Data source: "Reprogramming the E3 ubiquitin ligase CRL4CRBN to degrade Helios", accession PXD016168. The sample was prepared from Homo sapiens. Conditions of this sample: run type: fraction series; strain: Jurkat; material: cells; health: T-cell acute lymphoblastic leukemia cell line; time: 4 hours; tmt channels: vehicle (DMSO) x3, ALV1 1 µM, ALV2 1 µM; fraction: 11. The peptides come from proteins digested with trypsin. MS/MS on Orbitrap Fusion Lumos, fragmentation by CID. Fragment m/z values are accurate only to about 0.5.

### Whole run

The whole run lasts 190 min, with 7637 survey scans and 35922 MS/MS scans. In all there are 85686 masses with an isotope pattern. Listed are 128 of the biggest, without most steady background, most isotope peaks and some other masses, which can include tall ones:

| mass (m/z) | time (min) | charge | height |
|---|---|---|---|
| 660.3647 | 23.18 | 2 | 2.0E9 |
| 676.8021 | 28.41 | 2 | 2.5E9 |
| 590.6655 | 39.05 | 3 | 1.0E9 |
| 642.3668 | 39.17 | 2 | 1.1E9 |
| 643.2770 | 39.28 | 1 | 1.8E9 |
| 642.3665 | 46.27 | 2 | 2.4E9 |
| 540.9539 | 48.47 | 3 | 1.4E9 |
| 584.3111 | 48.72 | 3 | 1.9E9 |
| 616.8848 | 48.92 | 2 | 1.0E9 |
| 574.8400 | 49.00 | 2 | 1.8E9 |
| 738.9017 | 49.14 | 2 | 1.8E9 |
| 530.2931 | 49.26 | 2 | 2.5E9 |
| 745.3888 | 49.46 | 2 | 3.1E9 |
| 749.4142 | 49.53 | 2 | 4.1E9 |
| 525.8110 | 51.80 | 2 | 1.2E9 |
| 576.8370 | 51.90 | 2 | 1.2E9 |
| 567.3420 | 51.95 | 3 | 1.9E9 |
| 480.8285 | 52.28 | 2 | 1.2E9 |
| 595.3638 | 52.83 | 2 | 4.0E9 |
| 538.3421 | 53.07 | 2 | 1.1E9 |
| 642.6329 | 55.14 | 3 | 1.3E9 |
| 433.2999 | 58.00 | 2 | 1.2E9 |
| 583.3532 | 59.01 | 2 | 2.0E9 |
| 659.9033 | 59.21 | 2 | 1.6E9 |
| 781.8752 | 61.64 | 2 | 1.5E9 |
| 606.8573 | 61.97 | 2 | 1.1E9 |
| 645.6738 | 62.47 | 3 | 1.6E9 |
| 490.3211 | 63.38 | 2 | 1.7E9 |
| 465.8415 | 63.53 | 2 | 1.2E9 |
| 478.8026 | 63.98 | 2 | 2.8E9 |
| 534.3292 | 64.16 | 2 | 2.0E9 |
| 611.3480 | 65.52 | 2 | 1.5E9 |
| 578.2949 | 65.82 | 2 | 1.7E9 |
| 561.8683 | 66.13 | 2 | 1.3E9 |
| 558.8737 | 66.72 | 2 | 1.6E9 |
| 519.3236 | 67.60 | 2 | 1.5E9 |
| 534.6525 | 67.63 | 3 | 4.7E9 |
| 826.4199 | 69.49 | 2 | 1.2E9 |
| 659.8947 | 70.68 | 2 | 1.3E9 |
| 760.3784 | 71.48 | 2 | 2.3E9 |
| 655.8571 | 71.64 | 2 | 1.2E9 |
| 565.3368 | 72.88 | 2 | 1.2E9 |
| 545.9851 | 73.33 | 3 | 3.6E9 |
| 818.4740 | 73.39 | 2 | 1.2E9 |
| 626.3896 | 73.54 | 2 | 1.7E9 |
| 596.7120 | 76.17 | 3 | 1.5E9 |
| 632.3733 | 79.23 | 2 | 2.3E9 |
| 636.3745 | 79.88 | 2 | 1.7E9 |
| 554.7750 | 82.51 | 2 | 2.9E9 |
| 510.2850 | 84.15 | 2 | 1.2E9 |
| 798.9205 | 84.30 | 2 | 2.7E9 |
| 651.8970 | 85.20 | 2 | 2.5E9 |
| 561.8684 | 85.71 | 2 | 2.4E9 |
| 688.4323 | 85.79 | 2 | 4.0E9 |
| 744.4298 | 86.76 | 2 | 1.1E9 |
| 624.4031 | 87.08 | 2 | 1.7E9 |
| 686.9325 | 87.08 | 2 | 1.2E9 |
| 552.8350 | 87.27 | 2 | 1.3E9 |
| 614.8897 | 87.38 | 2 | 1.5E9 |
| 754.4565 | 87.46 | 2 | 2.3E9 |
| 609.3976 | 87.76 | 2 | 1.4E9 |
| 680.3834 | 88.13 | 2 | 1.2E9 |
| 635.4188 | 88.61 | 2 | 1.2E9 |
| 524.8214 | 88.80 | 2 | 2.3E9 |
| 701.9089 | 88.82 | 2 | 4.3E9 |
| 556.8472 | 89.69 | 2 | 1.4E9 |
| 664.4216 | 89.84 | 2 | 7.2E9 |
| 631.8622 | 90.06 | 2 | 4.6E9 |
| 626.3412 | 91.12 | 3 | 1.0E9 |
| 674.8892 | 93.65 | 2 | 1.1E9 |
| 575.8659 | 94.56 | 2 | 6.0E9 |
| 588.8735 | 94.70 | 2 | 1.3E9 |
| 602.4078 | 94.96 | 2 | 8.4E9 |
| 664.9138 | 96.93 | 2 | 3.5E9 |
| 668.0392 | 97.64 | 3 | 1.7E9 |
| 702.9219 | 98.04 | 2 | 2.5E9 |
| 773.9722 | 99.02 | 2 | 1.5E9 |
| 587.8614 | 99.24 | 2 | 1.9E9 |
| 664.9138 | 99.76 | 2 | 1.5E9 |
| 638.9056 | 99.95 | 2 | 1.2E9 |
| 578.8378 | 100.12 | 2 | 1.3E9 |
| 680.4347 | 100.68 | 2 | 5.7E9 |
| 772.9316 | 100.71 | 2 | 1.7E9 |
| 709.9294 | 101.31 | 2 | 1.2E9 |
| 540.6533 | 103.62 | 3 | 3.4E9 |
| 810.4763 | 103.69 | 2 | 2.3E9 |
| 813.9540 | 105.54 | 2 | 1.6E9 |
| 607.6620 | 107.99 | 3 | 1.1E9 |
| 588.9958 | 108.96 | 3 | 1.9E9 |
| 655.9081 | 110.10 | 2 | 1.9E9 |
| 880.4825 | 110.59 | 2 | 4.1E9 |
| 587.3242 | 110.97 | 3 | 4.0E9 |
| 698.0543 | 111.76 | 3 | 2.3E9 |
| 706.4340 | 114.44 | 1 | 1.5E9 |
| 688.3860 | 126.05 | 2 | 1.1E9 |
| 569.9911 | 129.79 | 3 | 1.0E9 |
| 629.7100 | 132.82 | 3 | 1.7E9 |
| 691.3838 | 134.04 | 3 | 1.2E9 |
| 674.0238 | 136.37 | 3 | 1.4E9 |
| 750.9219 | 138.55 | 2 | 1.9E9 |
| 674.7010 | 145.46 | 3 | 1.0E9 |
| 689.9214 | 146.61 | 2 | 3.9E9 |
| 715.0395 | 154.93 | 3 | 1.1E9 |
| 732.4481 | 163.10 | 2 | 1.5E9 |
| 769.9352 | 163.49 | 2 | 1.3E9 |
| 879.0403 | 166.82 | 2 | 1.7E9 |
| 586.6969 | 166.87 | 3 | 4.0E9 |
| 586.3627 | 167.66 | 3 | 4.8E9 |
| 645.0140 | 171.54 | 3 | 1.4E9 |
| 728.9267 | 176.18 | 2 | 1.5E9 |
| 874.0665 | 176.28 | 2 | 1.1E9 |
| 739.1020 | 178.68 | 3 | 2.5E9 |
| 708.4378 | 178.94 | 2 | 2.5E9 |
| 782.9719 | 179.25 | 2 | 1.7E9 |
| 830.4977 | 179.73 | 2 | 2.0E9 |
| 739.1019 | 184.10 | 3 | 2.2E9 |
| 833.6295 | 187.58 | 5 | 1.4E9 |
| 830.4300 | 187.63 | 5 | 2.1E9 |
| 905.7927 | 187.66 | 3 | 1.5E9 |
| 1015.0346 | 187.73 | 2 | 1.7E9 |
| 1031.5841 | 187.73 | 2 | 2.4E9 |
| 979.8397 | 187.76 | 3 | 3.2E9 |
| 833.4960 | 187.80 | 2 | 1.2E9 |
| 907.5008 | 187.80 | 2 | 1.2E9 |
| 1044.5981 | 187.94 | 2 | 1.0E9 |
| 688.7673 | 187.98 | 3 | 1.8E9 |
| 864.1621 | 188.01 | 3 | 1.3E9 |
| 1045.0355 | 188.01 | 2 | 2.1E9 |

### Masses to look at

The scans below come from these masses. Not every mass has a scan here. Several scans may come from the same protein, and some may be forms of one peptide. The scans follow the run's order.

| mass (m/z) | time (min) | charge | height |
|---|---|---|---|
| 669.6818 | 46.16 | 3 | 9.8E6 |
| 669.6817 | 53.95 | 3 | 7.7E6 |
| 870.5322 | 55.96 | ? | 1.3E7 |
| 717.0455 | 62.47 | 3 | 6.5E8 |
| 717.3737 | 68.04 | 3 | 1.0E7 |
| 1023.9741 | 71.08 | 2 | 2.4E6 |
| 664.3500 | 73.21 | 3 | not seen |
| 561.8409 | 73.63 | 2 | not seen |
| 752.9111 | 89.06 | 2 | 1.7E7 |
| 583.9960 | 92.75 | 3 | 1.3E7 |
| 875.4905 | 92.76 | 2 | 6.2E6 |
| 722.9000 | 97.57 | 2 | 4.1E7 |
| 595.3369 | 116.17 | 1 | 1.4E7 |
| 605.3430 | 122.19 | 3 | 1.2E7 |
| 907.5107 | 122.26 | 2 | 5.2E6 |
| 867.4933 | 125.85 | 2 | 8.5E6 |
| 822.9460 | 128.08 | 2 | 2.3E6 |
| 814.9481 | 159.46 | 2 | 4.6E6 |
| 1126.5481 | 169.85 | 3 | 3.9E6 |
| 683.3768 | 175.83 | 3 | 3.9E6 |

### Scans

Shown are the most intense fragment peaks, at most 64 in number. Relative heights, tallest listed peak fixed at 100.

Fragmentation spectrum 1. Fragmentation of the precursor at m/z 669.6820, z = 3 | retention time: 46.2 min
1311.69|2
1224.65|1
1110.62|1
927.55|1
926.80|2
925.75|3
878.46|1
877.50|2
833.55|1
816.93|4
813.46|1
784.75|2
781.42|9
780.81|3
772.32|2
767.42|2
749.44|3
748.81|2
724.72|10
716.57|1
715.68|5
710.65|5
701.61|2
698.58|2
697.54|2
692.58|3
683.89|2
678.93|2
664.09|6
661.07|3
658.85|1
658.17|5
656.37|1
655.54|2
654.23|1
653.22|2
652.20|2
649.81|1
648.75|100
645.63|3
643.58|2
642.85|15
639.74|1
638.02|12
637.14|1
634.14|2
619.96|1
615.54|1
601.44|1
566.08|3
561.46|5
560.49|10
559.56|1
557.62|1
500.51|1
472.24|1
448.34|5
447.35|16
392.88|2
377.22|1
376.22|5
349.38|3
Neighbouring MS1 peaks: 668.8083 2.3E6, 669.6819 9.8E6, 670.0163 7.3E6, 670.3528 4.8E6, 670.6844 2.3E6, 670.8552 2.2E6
Ion assignments:
376.22 y1 +K(+229.16)
447.35 y2 +A
560.49 y3 +L
349.38 y4^2 +H
784.75 y5 +S
566.08 y8^2 +MTN
877.50 b5
724.72 b10^2
780.81 b11^2 +L
377.22 y1 iso1
448.34 y2 iso1
561.46 y3 iso1
878.46 b5 iso1
ID: (+229.16)-IEEM(+15.99)EMTNSHLAK(+229.16)
Est. probability: 0.90
Competing matches: (+229.16)-IEEMEM(+15.99)TNSHLAK(+229.16) (0.10)
The site of the modification is ambiguous.
From: Leucine-rich repeat flightless-interacting protein 2 (LRRFIP2, Q9Y608)

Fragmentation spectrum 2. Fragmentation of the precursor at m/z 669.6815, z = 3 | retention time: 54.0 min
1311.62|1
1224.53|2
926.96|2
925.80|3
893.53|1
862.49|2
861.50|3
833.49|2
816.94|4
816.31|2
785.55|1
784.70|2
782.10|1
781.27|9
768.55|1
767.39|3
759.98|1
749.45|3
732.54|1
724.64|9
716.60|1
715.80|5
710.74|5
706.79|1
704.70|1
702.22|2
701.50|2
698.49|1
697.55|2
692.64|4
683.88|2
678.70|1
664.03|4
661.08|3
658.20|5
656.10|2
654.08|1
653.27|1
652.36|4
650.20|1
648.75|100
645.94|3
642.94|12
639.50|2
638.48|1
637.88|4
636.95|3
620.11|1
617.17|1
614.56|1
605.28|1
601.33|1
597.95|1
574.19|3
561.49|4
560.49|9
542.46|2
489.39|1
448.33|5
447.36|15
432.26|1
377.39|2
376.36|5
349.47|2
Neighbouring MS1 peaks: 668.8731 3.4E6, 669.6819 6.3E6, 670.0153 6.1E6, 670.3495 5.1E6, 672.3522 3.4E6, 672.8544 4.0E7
The same precursor as scan 1, but 8 min later. A modification may sit on another residue here, which would move the fragments between the two sites. Shared peaks include that scan's b10^2, b11^2, y1, y2, y3 and y5.
Ion assignments:
376.36 y1 +K(+229.16)
447.36 y2 +A
560.49 y3 +L
784.70 y5 +SH
574.19 y8^2 +M(+15.99)TN
861.50 b5
724.64 b10^2
781.27 b11^2 +L
664.03 precursor-H2O^3
377.39 y1 iso1
448.33 y2 iso1
561.49 y3 iso1
785.55 y5 iso1
862.49 b5 iso1
ID: (+229.16)-IEEMEM(+15.99)TNSHLAK(+229.16)
Est. probability: 0.98
From: Leucine-rich repeat flightless-interacting protein 2 (LRRFIP2, Q9Y608)

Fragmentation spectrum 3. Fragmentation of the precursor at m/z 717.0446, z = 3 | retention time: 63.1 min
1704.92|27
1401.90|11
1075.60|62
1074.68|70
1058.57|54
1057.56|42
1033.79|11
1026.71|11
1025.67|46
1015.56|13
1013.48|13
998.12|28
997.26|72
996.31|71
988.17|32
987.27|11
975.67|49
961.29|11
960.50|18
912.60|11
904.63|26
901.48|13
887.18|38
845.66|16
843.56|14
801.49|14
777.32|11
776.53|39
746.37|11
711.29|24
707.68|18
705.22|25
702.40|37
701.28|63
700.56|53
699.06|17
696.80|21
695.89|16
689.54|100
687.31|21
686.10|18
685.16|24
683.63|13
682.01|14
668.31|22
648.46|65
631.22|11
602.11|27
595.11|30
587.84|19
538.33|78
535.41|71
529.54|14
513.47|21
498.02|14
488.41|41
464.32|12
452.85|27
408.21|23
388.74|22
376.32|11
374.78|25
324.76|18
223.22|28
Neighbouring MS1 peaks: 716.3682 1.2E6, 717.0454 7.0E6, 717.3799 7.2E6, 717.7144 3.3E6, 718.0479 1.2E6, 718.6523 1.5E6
Ion assignments:
223.22 y3^2 +NRR
374.78 y6^2 +STD
587.84 y10^2
687.31 y12^2 +QA
843.56 y15^2 +ALQ
887.18 y16^2 +S
464.32 b2 +(+229.16)-FS
535.41 b3 +A
648.46 b4 +L
324.76 b4^2
776.53 b5 +Q
904.63 b6 +Q
975.67 b7 +A
488.41 b7^2
1074.68 b8 +V
1401.90 b11 +PTE
701.28 b11^2
1704.92 b14 +STD
988.17 b16^2 +NR
960.50 y8-H2O
452.85 b6^2 or y12-H2O^3
711.29 precursor-H2O^3
ID: (+229.16)-FSALQQAVPTESTDNRR
Est. probability: 0.99
From: Eukaryotic translation initiation factor 4 gamma 1 (EIF4G1, Q04637)

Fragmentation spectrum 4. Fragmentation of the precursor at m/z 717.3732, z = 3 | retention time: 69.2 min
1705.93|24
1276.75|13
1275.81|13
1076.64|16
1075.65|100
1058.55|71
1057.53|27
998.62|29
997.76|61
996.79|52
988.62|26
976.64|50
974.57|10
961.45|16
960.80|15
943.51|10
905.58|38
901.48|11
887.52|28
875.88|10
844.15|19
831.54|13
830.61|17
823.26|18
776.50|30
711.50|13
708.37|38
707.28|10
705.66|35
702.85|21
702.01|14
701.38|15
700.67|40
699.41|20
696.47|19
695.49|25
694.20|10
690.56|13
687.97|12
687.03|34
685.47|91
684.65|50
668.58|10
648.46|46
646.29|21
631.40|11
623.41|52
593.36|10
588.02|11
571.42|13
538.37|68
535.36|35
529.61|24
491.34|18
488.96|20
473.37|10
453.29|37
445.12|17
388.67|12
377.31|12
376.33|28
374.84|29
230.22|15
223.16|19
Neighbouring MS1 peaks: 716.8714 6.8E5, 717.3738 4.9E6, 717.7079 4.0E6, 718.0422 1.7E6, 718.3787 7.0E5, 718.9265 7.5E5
Relative to scan 3, this peptide measures about 0.99 Da heavier. Recurring here: scan 3's b3, b4, b5, b16^2, y3^2, y6^2 and y10^2.
Ion assignments:
223.16 y3^2 +NRR
374.84 y6^2 +STD
588.02 y10^2
623.41 y11^2 +A
844.15 y15^2
535.36 b3 +(+229.16)-FSA
648.46 b4 +L
776.50 b5 +Q
905.58 b6 +Q(+0.98)
976.64 b7 +A
488.96 b7^2
702.01 b11^2
1705.93 b14 +STD
988.62 b16^2 +NR
961.45 y8-NH3
901.48 b15-H2O^2
529.61 b8-H2O^2 or y9-H2O^2
538.37 y9^2 or b8^2
887.52 y16^2 or b6-H2O
1075.65 b8 or y9
711.50 precursor-H2O^3
ID: (+229.16)-FSALQQ(+0.98)AVPTESTDNRR
Est. probability: 0.98
From: Eukaryotic translation initiation factor 4 gamma 1 (EIF4G1, Q04637)

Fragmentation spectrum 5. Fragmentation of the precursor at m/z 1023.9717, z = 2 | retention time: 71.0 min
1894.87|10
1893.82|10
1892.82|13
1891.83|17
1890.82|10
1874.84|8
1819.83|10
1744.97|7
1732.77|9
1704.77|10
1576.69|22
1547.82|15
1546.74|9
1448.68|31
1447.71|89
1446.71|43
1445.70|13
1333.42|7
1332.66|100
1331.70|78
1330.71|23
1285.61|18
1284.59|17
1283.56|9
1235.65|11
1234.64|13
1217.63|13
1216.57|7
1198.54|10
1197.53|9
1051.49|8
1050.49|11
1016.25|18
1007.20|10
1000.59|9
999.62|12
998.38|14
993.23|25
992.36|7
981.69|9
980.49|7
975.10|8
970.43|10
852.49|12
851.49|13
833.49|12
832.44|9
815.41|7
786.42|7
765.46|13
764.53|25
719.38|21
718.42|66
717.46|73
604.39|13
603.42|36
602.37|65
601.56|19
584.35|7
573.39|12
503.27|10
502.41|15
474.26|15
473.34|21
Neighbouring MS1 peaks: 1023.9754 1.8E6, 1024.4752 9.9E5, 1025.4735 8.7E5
Ion assignments:
473.34 y5
602.37 y6 +E
717.46 y7 +D
832.44 y8 +N(+0.98)
992.36 y9 +C(+57.02)
1283.56 y12 +SFG
1446.71 y13 +Y
502.41 b3 +(+229.16)-SGQ
601.56 b4 +V
764.53 b5 +Y
851.49 b6 +S
1330.71 b10
1445.70 b11 +D
815.41 y8-NH3
833.49 b6-H2O
980.49 b7-H2O
981.69 b7-NH3
573.39 a4
1546.74 a12
765.46 b5 iso1
ID: (+229.16)-SGQVYSFGC(+57.02)N(+0.98)DEGALGR
Est. probability: 0.99
From: Regulator of chromosome condensation (RCC1, P18754)

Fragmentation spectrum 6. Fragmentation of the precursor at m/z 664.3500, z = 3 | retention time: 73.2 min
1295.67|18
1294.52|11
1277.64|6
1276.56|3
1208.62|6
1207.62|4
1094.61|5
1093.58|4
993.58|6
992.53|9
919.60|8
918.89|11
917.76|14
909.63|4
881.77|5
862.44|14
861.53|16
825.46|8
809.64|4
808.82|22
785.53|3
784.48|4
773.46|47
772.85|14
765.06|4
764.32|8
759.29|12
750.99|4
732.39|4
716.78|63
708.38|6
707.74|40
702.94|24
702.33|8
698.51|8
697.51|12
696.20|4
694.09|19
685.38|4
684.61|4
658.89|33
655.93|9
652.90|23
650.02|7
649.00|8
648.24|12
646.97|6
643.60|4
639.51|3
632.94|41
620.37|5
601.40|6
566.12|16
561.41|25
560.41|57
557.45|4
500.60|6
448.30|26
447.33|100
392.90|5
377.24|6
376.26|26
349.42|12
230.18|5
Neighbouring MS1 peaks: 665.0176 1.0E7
Compared with scan 2, this peptide measures about 15.99 Da lighter. Recurring here: that scan's b5, y1, y2, y3 and y5. Shifted by that mass, divided by the ion's charge: scan 2's b10^2 to 716.78, b11^2 to 772.85, y8^2 to 566.12.
Ion assignments:
376.26 y1 +K(+229.16)
447.33 y2 +A
560.41 y3 +L
697.51 y4 +H
349.42 y4^2
784.48 y5 +S
392.90 y5^2
566.12 y8^2 +MTN
601.40 b3 +(+229.16)-IEE
732.39 b4 +M
861.53 b5 +E
992.53 b6 +M
1093.58 b7 +T
1207.62 b8 +N
1294.52 b9 +S
648.24 b9^2
716.78 b10^2 +H
772.85 b11^2 +L
808.82 b12^2 +A
1276.56 b9-H2O
707.74 b10-H2O^2 or b10-NH3^2
377.24 y1 iso1
448.30 y2 iso1
561.41 y3 iso1
993.58 b6 iso1
ID: (+229.16)-IEEMEMTNSHLAK(+229.16)
Est. probability: 0.99
From: Leucine-rich repeat flightless-interacting protein 2 (LRRFIP2, Q9Y608)

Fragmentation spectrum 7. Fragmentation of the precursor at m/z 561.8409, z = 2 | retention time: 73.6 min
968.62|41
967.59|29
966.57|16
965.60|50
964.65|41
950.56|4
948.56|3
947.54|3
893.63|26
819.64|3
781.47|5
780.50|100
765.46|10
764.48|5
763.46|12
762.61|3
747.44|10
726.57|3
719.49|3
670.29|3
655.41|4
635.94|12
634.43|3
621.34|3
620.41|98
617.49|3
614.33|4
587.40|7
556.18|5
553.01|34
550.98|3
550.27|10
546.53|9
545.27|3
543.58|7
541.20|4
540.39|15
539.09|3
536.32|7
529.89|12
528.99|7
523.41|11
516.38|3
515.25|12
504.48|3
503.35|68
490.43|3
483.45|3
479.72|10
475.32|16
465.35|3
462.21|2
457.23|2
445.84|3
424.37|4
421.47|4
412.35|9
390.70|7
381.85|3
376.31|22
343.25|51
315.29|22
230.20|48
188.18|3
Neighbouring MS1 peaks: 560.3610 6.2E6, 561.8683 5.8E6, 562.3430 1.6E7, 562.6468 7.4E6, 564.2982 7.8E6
Ion assignments: none made
ID: no confident match

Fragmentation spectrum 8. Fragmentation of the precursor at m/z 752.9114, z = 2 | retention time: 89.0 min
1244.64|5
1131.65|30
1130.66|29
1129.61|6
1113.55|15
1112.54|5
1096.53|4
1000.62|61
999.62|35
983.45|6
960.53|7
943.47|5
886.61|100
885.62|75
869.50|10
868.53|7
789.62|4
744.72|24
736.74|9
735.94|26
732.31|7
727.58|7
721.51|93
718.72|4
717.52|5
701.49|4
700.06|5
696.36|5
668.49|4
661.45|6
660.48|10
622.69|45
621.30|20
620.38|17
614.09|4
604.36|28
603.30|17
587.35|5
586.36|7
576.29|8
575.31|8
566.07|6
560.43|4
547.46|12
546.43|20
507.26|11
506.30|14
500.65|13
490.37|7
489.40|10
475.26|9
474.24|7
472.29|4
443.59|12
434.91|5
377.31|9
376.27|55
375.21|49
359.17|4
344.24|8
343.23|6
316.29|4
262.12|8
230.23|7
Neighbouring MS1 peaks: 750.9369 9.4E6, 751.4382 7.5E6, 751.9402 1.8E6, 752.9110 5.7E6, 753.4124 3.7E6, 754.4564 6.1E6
Ion assignments:
376.27 y1 +K(+229.16)
489.40 y2 +L
546.43 y3 +G
660.48 y4 +N
885.62 y6 +PQ
443.59 y6^2
999.62 y7 +N
500.65 y7^2
1130.66 y8 +M
566.07 y8^2
622.69 y9^2 +L
262.12 b2 +NF
375.21 b3 +L
506.30 b4 +M
620.38 b5 +N
717.52 b6 +P
1129.61 b10
472.29 y2-NH3
868.53 y6-NH3
1113.55 y8-NH3
603.30 b5-NH3
1112.54 b10-NH3
744.72 precursor-NH3^2
377.31 y1 iso1
ID: NFLMNPQNGLK(+229.16)
Est. probability: 0.99
From: Ubiquitin-like domain-containing CTD phosphatase 1 (UBLCP1, Q8WVY7)

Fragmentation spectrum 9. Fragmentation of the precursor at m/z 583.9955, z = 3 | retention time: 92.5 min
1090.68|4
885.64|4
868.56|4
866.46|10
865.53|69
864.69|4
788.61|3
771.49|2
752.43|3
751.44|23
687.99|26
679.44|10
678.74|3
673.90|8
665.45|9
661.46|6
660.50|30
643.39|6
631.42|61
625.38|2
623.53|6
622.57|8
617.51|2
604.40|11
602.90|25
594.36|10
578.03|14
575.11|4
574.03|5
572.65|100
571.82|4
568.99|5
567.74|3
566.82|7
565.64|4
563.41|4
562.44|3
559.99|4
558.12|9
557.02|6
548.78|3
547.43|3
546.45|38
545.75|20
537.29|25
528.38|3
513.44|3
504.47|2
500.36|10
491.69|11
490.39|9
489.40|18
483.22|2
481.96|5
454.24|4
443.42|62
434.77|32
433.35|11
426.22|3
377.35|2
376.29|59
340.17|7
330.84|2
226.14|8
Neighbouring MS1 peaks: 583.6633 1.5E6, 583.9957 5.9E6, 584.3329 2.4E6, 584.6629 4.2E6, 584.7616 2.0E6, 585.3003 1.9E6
Against scan 8, the neutral mass is about 245.16 Da heavier. Shared peaks include that scan's y1, y2, y3, y4, y6, y6^2 and y7^2. Shifted by that mass: scan 8's b4 to 751.44, b5 to 865.53.
Ion assignments:
376.29 y1 +K(+229.16)
489.40 y2 +L
546.45 y3 +G
660.50 y4 +N
330.84 y4^2
788.61 y5 +Q
885.64 y6 +P
443.42 y6^2
500.36 y7^2 +N
574.03 y8^2 +M(+15.99)
604.40 b3 +(+229.16)-NFL
751.44 b4 +M(+15.99)
865.53 b5 +N
433.35 b5^2
481.96 b6^2 +P
1090.68 b7 +Q
545.75 b7^2
602.90 b8^2 +N
631.42 b9^2 +G
687.99 b10^2 +L
528.38 y3-H2O
771.49 y5-NH3
868.56 y6-NH3
578.03 precursor-H2O^3
377.35 y1 iso1
547.43 y3 iso1
661.46 y4 iso1
752.43 b4 iso1
866.46 b5 iso1
ID: (+229.16)-NFLM(+15.99)NPQNGLK(+229.16)
Est. probability: 0.99
From: Ubiquitin-like domain-containing CTD phosphatase 1 (UBLCP1, Q8WVY7)

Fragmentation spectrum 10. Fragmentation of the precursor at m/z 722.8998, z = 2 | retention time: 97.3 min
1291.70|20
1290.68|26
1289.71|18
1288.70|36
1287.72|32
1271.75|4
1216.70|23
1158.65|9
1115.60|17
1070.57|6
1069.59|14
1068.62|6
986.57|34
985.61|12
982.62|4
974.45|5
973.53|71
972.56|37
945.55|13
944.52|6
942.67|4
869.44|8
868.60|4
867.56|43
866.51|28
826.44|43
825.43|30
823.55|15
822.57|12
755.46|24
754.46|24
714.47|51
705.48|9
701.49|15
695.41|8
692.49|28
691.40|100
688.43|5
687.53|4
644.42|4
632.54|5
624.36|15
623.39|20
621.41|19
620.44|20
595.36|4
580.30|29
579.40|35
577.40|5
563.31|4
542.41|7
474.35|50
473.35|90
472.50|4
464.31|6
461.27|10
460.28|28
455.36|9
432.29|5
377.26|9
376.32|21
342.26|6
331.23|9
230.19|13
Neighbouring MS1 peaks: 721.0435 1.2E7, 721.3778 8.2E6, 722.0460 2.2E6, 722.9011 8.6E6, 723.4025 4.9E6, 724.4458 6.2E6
Ion assignments: none made
ID: unassigned

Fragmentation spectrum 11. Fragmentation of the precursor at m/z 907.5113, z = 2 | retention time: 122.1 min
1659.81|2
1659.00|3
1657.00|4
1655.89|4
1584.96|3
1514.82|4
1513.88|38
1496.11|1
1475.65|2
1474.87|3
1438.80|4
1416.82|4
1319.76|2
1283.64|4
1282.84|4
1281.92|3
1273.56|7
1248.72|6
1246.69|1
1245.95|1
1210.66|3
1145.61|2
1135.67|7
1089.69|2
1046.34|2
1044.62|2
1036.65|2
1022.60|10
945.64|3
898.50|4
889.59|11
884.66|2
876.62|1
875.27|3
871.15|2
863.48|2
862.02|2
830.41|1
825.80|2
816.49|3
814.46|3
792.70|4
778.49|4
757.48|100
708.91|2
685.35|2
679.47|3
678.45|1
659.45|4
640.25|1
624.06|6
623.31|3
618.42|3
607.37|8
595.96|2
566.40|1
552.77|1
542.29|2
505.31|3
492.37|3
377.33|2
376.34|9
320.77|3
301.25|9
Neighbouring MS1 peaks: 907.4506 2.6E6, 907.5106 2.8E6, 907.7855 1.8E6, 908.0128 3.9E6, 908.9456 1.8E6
Ion assignments:
376.34 y1 +K(+229.16)
505.31 y2 +E
618.42 y3 +I
778.49 y4 +C(+57.02)
1022.60 y6 +DE
1135.67 y7 +I
1248.72 y8 +L
1319.76 y9 +A
1416.82 y10 +P
1513.88 y11 +P
757.48 y11^2
301.25 b1 +(+229.16)-A
566.40 b4 +PPA
679.47 b5 +L
792.70 b6 +I
1036.65 b8 +DE
1438.80 b11 +C(+57.02)IE
889.59 b7-H2O
898.50 precursor-H2O^2
377.33 y1 iso1
1514.82 y11 iso1
ID: (+229.16)-APPALIDEC(+57.02)IEK(+229.16)
Est. probability: 0.99
From: TBC1 domain family member 1 (TBC1D1, Q86TI0)

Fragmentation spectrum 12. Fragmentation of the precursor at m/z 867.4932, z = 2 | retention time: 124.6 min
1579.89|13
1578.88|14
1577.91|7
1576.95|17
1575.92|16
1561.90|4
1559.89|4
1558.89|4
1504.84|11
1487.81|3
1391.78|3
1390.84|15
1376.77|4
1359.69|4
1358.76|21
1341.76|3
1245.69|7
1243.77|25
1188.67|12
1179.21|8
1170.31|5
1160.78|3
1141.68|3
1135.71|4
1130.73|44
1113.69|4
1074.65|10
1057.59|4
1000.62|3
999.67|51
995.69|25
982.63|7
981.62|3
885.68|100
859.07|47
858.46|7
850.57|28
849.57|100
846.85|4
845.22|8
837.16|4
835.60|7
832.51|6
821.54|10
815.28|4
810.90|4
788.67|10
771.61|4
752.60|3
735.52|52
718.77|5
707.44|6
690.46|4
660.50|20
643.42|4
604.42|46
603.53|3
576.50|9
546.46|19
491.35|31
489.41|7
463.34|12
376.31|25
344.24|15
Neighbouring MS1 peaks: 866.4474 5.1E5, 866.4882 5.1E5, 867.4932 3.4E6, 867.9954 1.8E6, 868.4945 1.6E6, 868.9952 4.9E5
Against scan 8, this peptide measures about 229.16 Da heavier. Recurring here: scan 8's y1, y2, y3, y4, y6, y7 and y8. Shifted by that mass: scan 8's b2 to 491.35, b3 to 604.42, b4 to 735.52, b5 to 849.57, b10 to 1358.76.
Ion assignments:
376.31 y1 +K(+229.16)
489.41 y2 +L
546.46 y3 +G
660.50 y4 +N
788.67 y5 +Q
885.68 y6 +P
999.67 y7 +N
1130.73 y8 +M
1243.77 y9 +L
1390.84 y10 +F
344.24 b1 +(+229.16)-N
491.35 b2 +F
604.42 b3 +L
735.52 b4 +M
849.57 b5 +N
1074.65 b7 +PQ
1188.67 b8 +N
1245.69 b9 +G
1358.76 b10 +L
643.42 y4-NH3
771.61 y5-NH3
981.62 y7-H2O
982.63 y7-NH3
1113.69 y8-NH3
832.51 b5-NH3
1057.59 b7-NH3
1341.76 b10-NH3
463.34 a2
576.50 a3
707.44 a4
821.54 a5
858.46 precursor-H2O^2
850.57 b5 iso1
1000.62 y7 iso1
1359.69 b10 iso1
1391.78 y10 iso1
ID: (+229.16)-NFLMNPQNGLK(+229.16)
Est. probability: 0.99
From: Ubiquitin-like domain-containing CTD phosphatase 1 (UBLCP1, Q8WVY7)

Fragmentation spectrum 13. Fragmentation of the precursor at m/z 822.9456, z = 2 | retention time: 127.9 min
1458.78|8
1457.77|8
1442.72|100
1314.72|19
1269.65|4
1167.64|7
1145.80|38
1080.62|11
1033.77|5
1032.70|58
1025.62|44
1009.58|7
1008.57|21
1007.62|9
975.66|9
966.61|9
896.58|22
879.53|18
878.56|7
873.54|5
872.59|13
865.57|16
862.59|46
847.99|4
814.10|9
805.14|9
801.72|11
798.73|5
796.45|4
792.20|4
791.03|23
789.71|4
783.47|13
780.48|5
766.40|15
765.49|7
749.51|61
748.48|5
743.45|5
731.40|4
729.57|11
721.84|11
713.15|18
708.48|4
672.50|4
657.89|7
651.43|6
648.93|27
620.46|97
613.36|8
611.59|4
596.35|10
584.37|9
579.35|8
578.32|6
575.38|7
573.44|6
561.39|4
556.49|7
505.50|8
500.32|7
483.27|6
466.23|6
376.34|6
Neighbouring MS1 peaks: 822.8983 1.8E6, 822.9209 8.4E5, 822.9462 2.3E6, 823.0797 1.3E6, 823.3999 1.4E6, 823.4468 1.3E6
Ion assignments:
376.34 y1 +K(+229.16)
620.46 y3 +PM(+15.99)
749.51 y4 +E
862.59 y5 +L
975.66 y6 +L
1032.70 y7 +G
1145.80 y8 +I
573.44 y8^2
651.43 y10^2 +GV
708.48 y11^2 +N
500.32 b5
613.36 b6 +I
783.47 b8 +GL
896.58 b9 +L
1025.62 b10 +E
1269.65 b12 +PM(+15.99)
731.40 y4-H2O
483.27 b5-NH3
596.35 b6-NH3
766.40 b8-NH3
878.56 b9-H2O
879.53 b9-NH3
1007.62 b10-H2O
1008.57 b10-NH3
814.10 precursor-H2O^2
1009.58 b10-NH3 iso1
1033.77 y7 iso1
ID: DNNGVIGLLEPM(+15.99)K(+229.16)
Est. probability: 0.99
From: Regulator of chromosome condensation (RCC1, P18754)

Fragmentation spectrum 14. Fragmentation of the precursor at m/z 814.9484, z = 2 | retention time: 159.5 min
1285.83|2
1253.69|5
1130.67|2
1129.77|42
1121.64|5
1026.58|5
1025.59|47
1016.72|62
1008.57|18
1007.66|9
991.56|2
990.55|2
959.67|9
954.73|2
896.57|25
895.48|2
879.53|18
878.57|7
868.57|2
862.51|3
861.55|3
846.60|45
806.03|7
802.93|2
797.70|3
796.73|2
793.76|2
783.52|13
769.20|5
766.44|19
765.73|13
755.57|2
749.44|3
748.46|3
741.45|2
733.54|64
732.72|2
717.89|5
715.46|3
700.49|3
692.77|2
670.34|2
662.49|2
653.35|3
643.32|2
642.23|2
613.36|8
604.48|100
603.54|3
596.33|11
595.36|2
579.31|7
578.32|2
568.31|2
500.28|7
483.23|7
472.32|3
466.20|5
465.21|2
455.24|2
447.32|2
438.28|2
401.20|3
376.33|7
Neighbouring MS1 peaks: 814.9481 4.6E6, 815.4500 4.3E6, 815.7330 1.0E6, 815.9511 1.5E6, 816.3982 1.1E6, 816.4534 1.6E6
Compared with scan 13, this peptide measures about 15.99 Da lighter. The peaks in common include scan 13's b5, b6, b8, b9, b10 and y1. Moved by the same mass: that scan's b12 to 1253.69, y3 to 604.48, y4 to 733.54, y5 to 846.60, y6 to 959.67.
Ion assignments:
376.33 y1 +K(+229.16)
604.48 y3 +PM
733.54 y4 +E
846.60 y5 +L
959.67 y6 +L
1016.72 y7 +G
1129.77 y8 +I
700.49 y11^2 +NGV
401.20 b4
500.28 b5 +V
613.36 b6 +I
670.34 b7 +G
783.52 b8 +L
896.57 b9 +L
1025.59 b10 +E
1253.69 b12 +PM
715.46 y4-H2O
483.23 b5-NH3
595.36 b6-H2O
596.33 b6-NH3
653.35 b7-NH3
766.44 b8-NH3
878.57 b9-H2O
879.53 b9-NH3
1007.66 b10-H2O
1008.57 b10-NH3
472.32 a5
755.57 a8
868.57 a9
806.03 precursor-H2O^2
1026.58 b10 iso1
1130.67 y8 iso1
ID: DNNGVIGLLEPMK(+229.16)
Est. probability: 0.99
From: Regulator of chromosome condensation (RCC1, P18754)

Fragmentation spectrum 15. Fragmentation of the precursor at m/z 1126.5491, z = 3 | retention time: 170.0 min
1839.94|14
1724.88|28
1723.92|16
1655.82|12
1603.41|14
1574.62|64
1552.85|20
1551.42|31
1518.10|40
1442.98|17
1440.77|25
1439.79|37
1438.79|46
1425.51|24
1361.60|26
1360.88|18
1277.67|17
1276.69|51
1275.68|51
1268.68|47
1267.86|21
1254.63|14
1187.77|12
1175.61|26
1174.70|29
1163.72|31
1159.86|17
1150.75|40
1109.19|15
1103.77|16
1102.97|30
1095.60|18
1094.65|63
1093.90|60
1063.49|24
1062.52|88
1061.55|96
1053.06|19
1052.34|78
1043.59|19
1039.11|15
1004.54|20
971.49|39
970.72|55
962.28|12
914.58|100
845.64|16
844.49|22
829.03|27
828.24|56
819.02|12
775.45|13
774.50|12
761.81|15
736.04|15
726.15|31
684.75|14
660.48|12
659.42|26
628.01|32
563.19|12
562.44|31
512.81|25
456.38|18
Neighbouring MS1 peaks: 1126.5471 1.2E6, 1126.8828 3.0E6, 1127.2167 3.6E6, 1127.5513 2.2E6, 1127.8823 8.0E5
Ion assignments:
844.49 y8
1004.54 y9 +C(+57.02)
1061.55 y10 +G
1174.70 y11 +L
1275.68 y12 +T
1438.79 y13 +Y
1723.92 y16 +GDL
659.42 b5
774.50 b6 +D
512.81 b8^2 +HL
562.44 b9^2 +V
1254.63 b10 +M
628.01 b10^2
684.75 b11^2 +L
828.24 b14^2 +TAD
970.72 b17^2 +GDL
1052.34 b18^2 +Y
1102.97 b19^2 +T
1187.77 b21^2 +LG
1267.86 b22^2 +C(+57.02)
1360.88 b24^2 +GE
456.38 b7^2 or y4-NH3
660.48 b5 iso1
1175.61 y11 iso1
1276.69 y12 iso1
1439.79 y13 iso1
ID: (+229.16)-VASGN(+0.98)DHLVMLTADGDLYTLGC(+57.02)GEQGQLGR
Est. probability: 0.90
From: Regulator of chromosome condensation (RCC1, P18754)

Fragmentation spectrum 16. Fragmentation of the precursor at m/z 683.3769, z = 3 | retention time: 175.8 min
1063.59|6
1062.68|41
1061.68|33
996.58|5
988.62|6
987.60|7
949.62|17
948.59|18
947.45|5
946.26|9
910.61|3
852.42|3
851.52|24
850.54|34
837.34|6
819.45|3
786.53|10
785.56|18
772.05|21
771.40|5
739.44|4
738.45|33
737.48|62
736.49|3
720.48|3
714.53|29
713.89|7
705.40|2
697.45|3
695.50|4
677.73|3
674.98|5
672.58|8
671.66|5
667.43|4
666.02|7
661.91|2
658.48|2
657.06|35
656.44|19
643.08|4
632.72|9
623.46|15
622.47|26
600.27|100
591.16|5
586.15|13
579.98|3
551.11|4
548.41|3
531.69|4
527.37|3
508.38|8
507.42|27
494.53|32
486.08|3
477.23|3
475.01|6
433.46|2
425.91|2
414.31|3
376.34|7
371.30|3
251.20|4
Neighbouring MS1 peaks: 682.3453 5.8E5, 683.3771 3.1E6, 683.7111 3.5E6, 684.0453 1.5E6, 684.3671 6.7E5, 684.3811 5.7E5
Ion assignments:
376.34 y1 +K(+229.16)
507.42 y2 +M
622.47 y3 +D
737.48 y4 +N(+0.98)
850.54 y5 +L
987.60 y6 +H
494.53 y6^2
551.11 y7^2 +L
632.72 y8^2 +Y
414.31 b2 +(+229.16)-AI
527.37 b3 +I
785.56 b5 +EE
948.59 b6 +Y
475.01 b6^2
1061.68 b7 +L
600.27 b8^2 +H
656.44 b4 or b9^2
508.38 y2 iso1
738.45 y4 iso1
786.53 b5 iso1
ID: (+229.16)-AIIEEYLHLN(+0.98)DMK(+229.16)
Est. probability: 0.98
From: Eukaryotic translation initiation factor 4 gamma 1 (EIF4G1, Q04637)

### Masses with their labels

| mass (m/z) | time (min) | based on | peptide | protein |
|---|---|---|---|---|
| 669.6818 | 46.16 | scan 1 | (+229.16)-IEEM(+15.99)EMTNSHLAK(+229.16) (site uncertain) | LRRFIP2 |
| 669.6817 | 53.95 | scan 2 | (+229.16)-IEEMEM(+15.99)TNSHLAK(+229.16) | LRRFIP2 |
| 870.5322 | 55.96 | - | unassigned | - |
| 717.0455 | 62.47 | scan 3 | (+229.16)-FSALQQAVPTESTDNRR | EIF4G1 |
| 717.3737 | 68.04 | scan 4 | (+229.16)-FSALQQ(+0.98)AVPTESTDNRR | EIF4G1 |
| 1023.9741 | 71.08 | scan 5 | (+229.16)-SGQVYSFGC(+57.02)N(+0.98)DEGALGR | RCC1 |
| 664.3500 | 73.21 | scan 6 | (+229.16)-IEEMEMTNSHLAK(+229.16) | LRRFIP2 |
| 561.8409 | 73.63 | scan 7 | unassigned | - |
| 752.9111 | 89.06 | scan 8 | NFLMNPQNGLK(+229.16) | UBLCP1 |
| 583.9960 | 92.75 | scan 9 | (+229.16)-NFLM(+15.99)NPQNGLK(+229.16) | UBLCP1 |
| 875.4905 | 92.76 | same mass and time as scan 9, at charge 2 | (+229.16)-NFLM(+15.99)NPQNGLK(+229.16) | UBLCP1 |
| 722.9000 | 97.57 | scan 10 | unassigned | - |
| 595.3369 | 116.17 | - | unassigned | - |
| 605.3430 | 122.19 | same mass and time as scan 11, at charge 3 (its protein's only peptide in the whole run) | (+229.16)-APPALIDEC(+57.02)IEK(+229.16) | TBC1D1 (rests on one peptide) |
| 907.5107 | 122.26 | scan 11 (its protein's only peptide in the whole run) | (+229.16)-APPALIDEC(+57.02)IEK(+229.16) | TBC1D1 (rests on one peptide) |
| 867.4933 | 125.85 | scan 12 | (+229.16)-NFLMNPQNGLK(+229.16) | UBLCP1 |
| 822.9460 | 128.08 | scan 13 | DNNGVIGLLEPM(+15.99)K(+229.16) | RCC1 |
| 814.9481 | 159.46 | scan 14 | DNNGVIGLLEPMK(+229.16) | RCC1 |
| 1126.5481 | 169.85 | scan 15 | (+229.16)-VASGN(+0.98)DHLVMLTADGDLYTLGC(+57.02)GEQGQLGR | RCC1 |
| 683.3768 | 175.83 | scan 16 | (+229.16)-AIIEEYLHLN(+0.98)DMK(+229.16) | EIF4G1 |

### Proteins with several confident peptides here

- Scans 3, 4 and 16: 2 peptides of Eukaryotic translation initiation factor 4 gamma 1 (EIF4G1, Q04637). These scans cover residues 1123-1139 and 1248-1260 of its 1599 residues.
- Scans 5, 13, 14 and 15: 3 peptides of Regulator of chromosome condensation (RCC1, P18754). These scans cover residues 85-101, 148-160 and 177-206 of its 421 residues.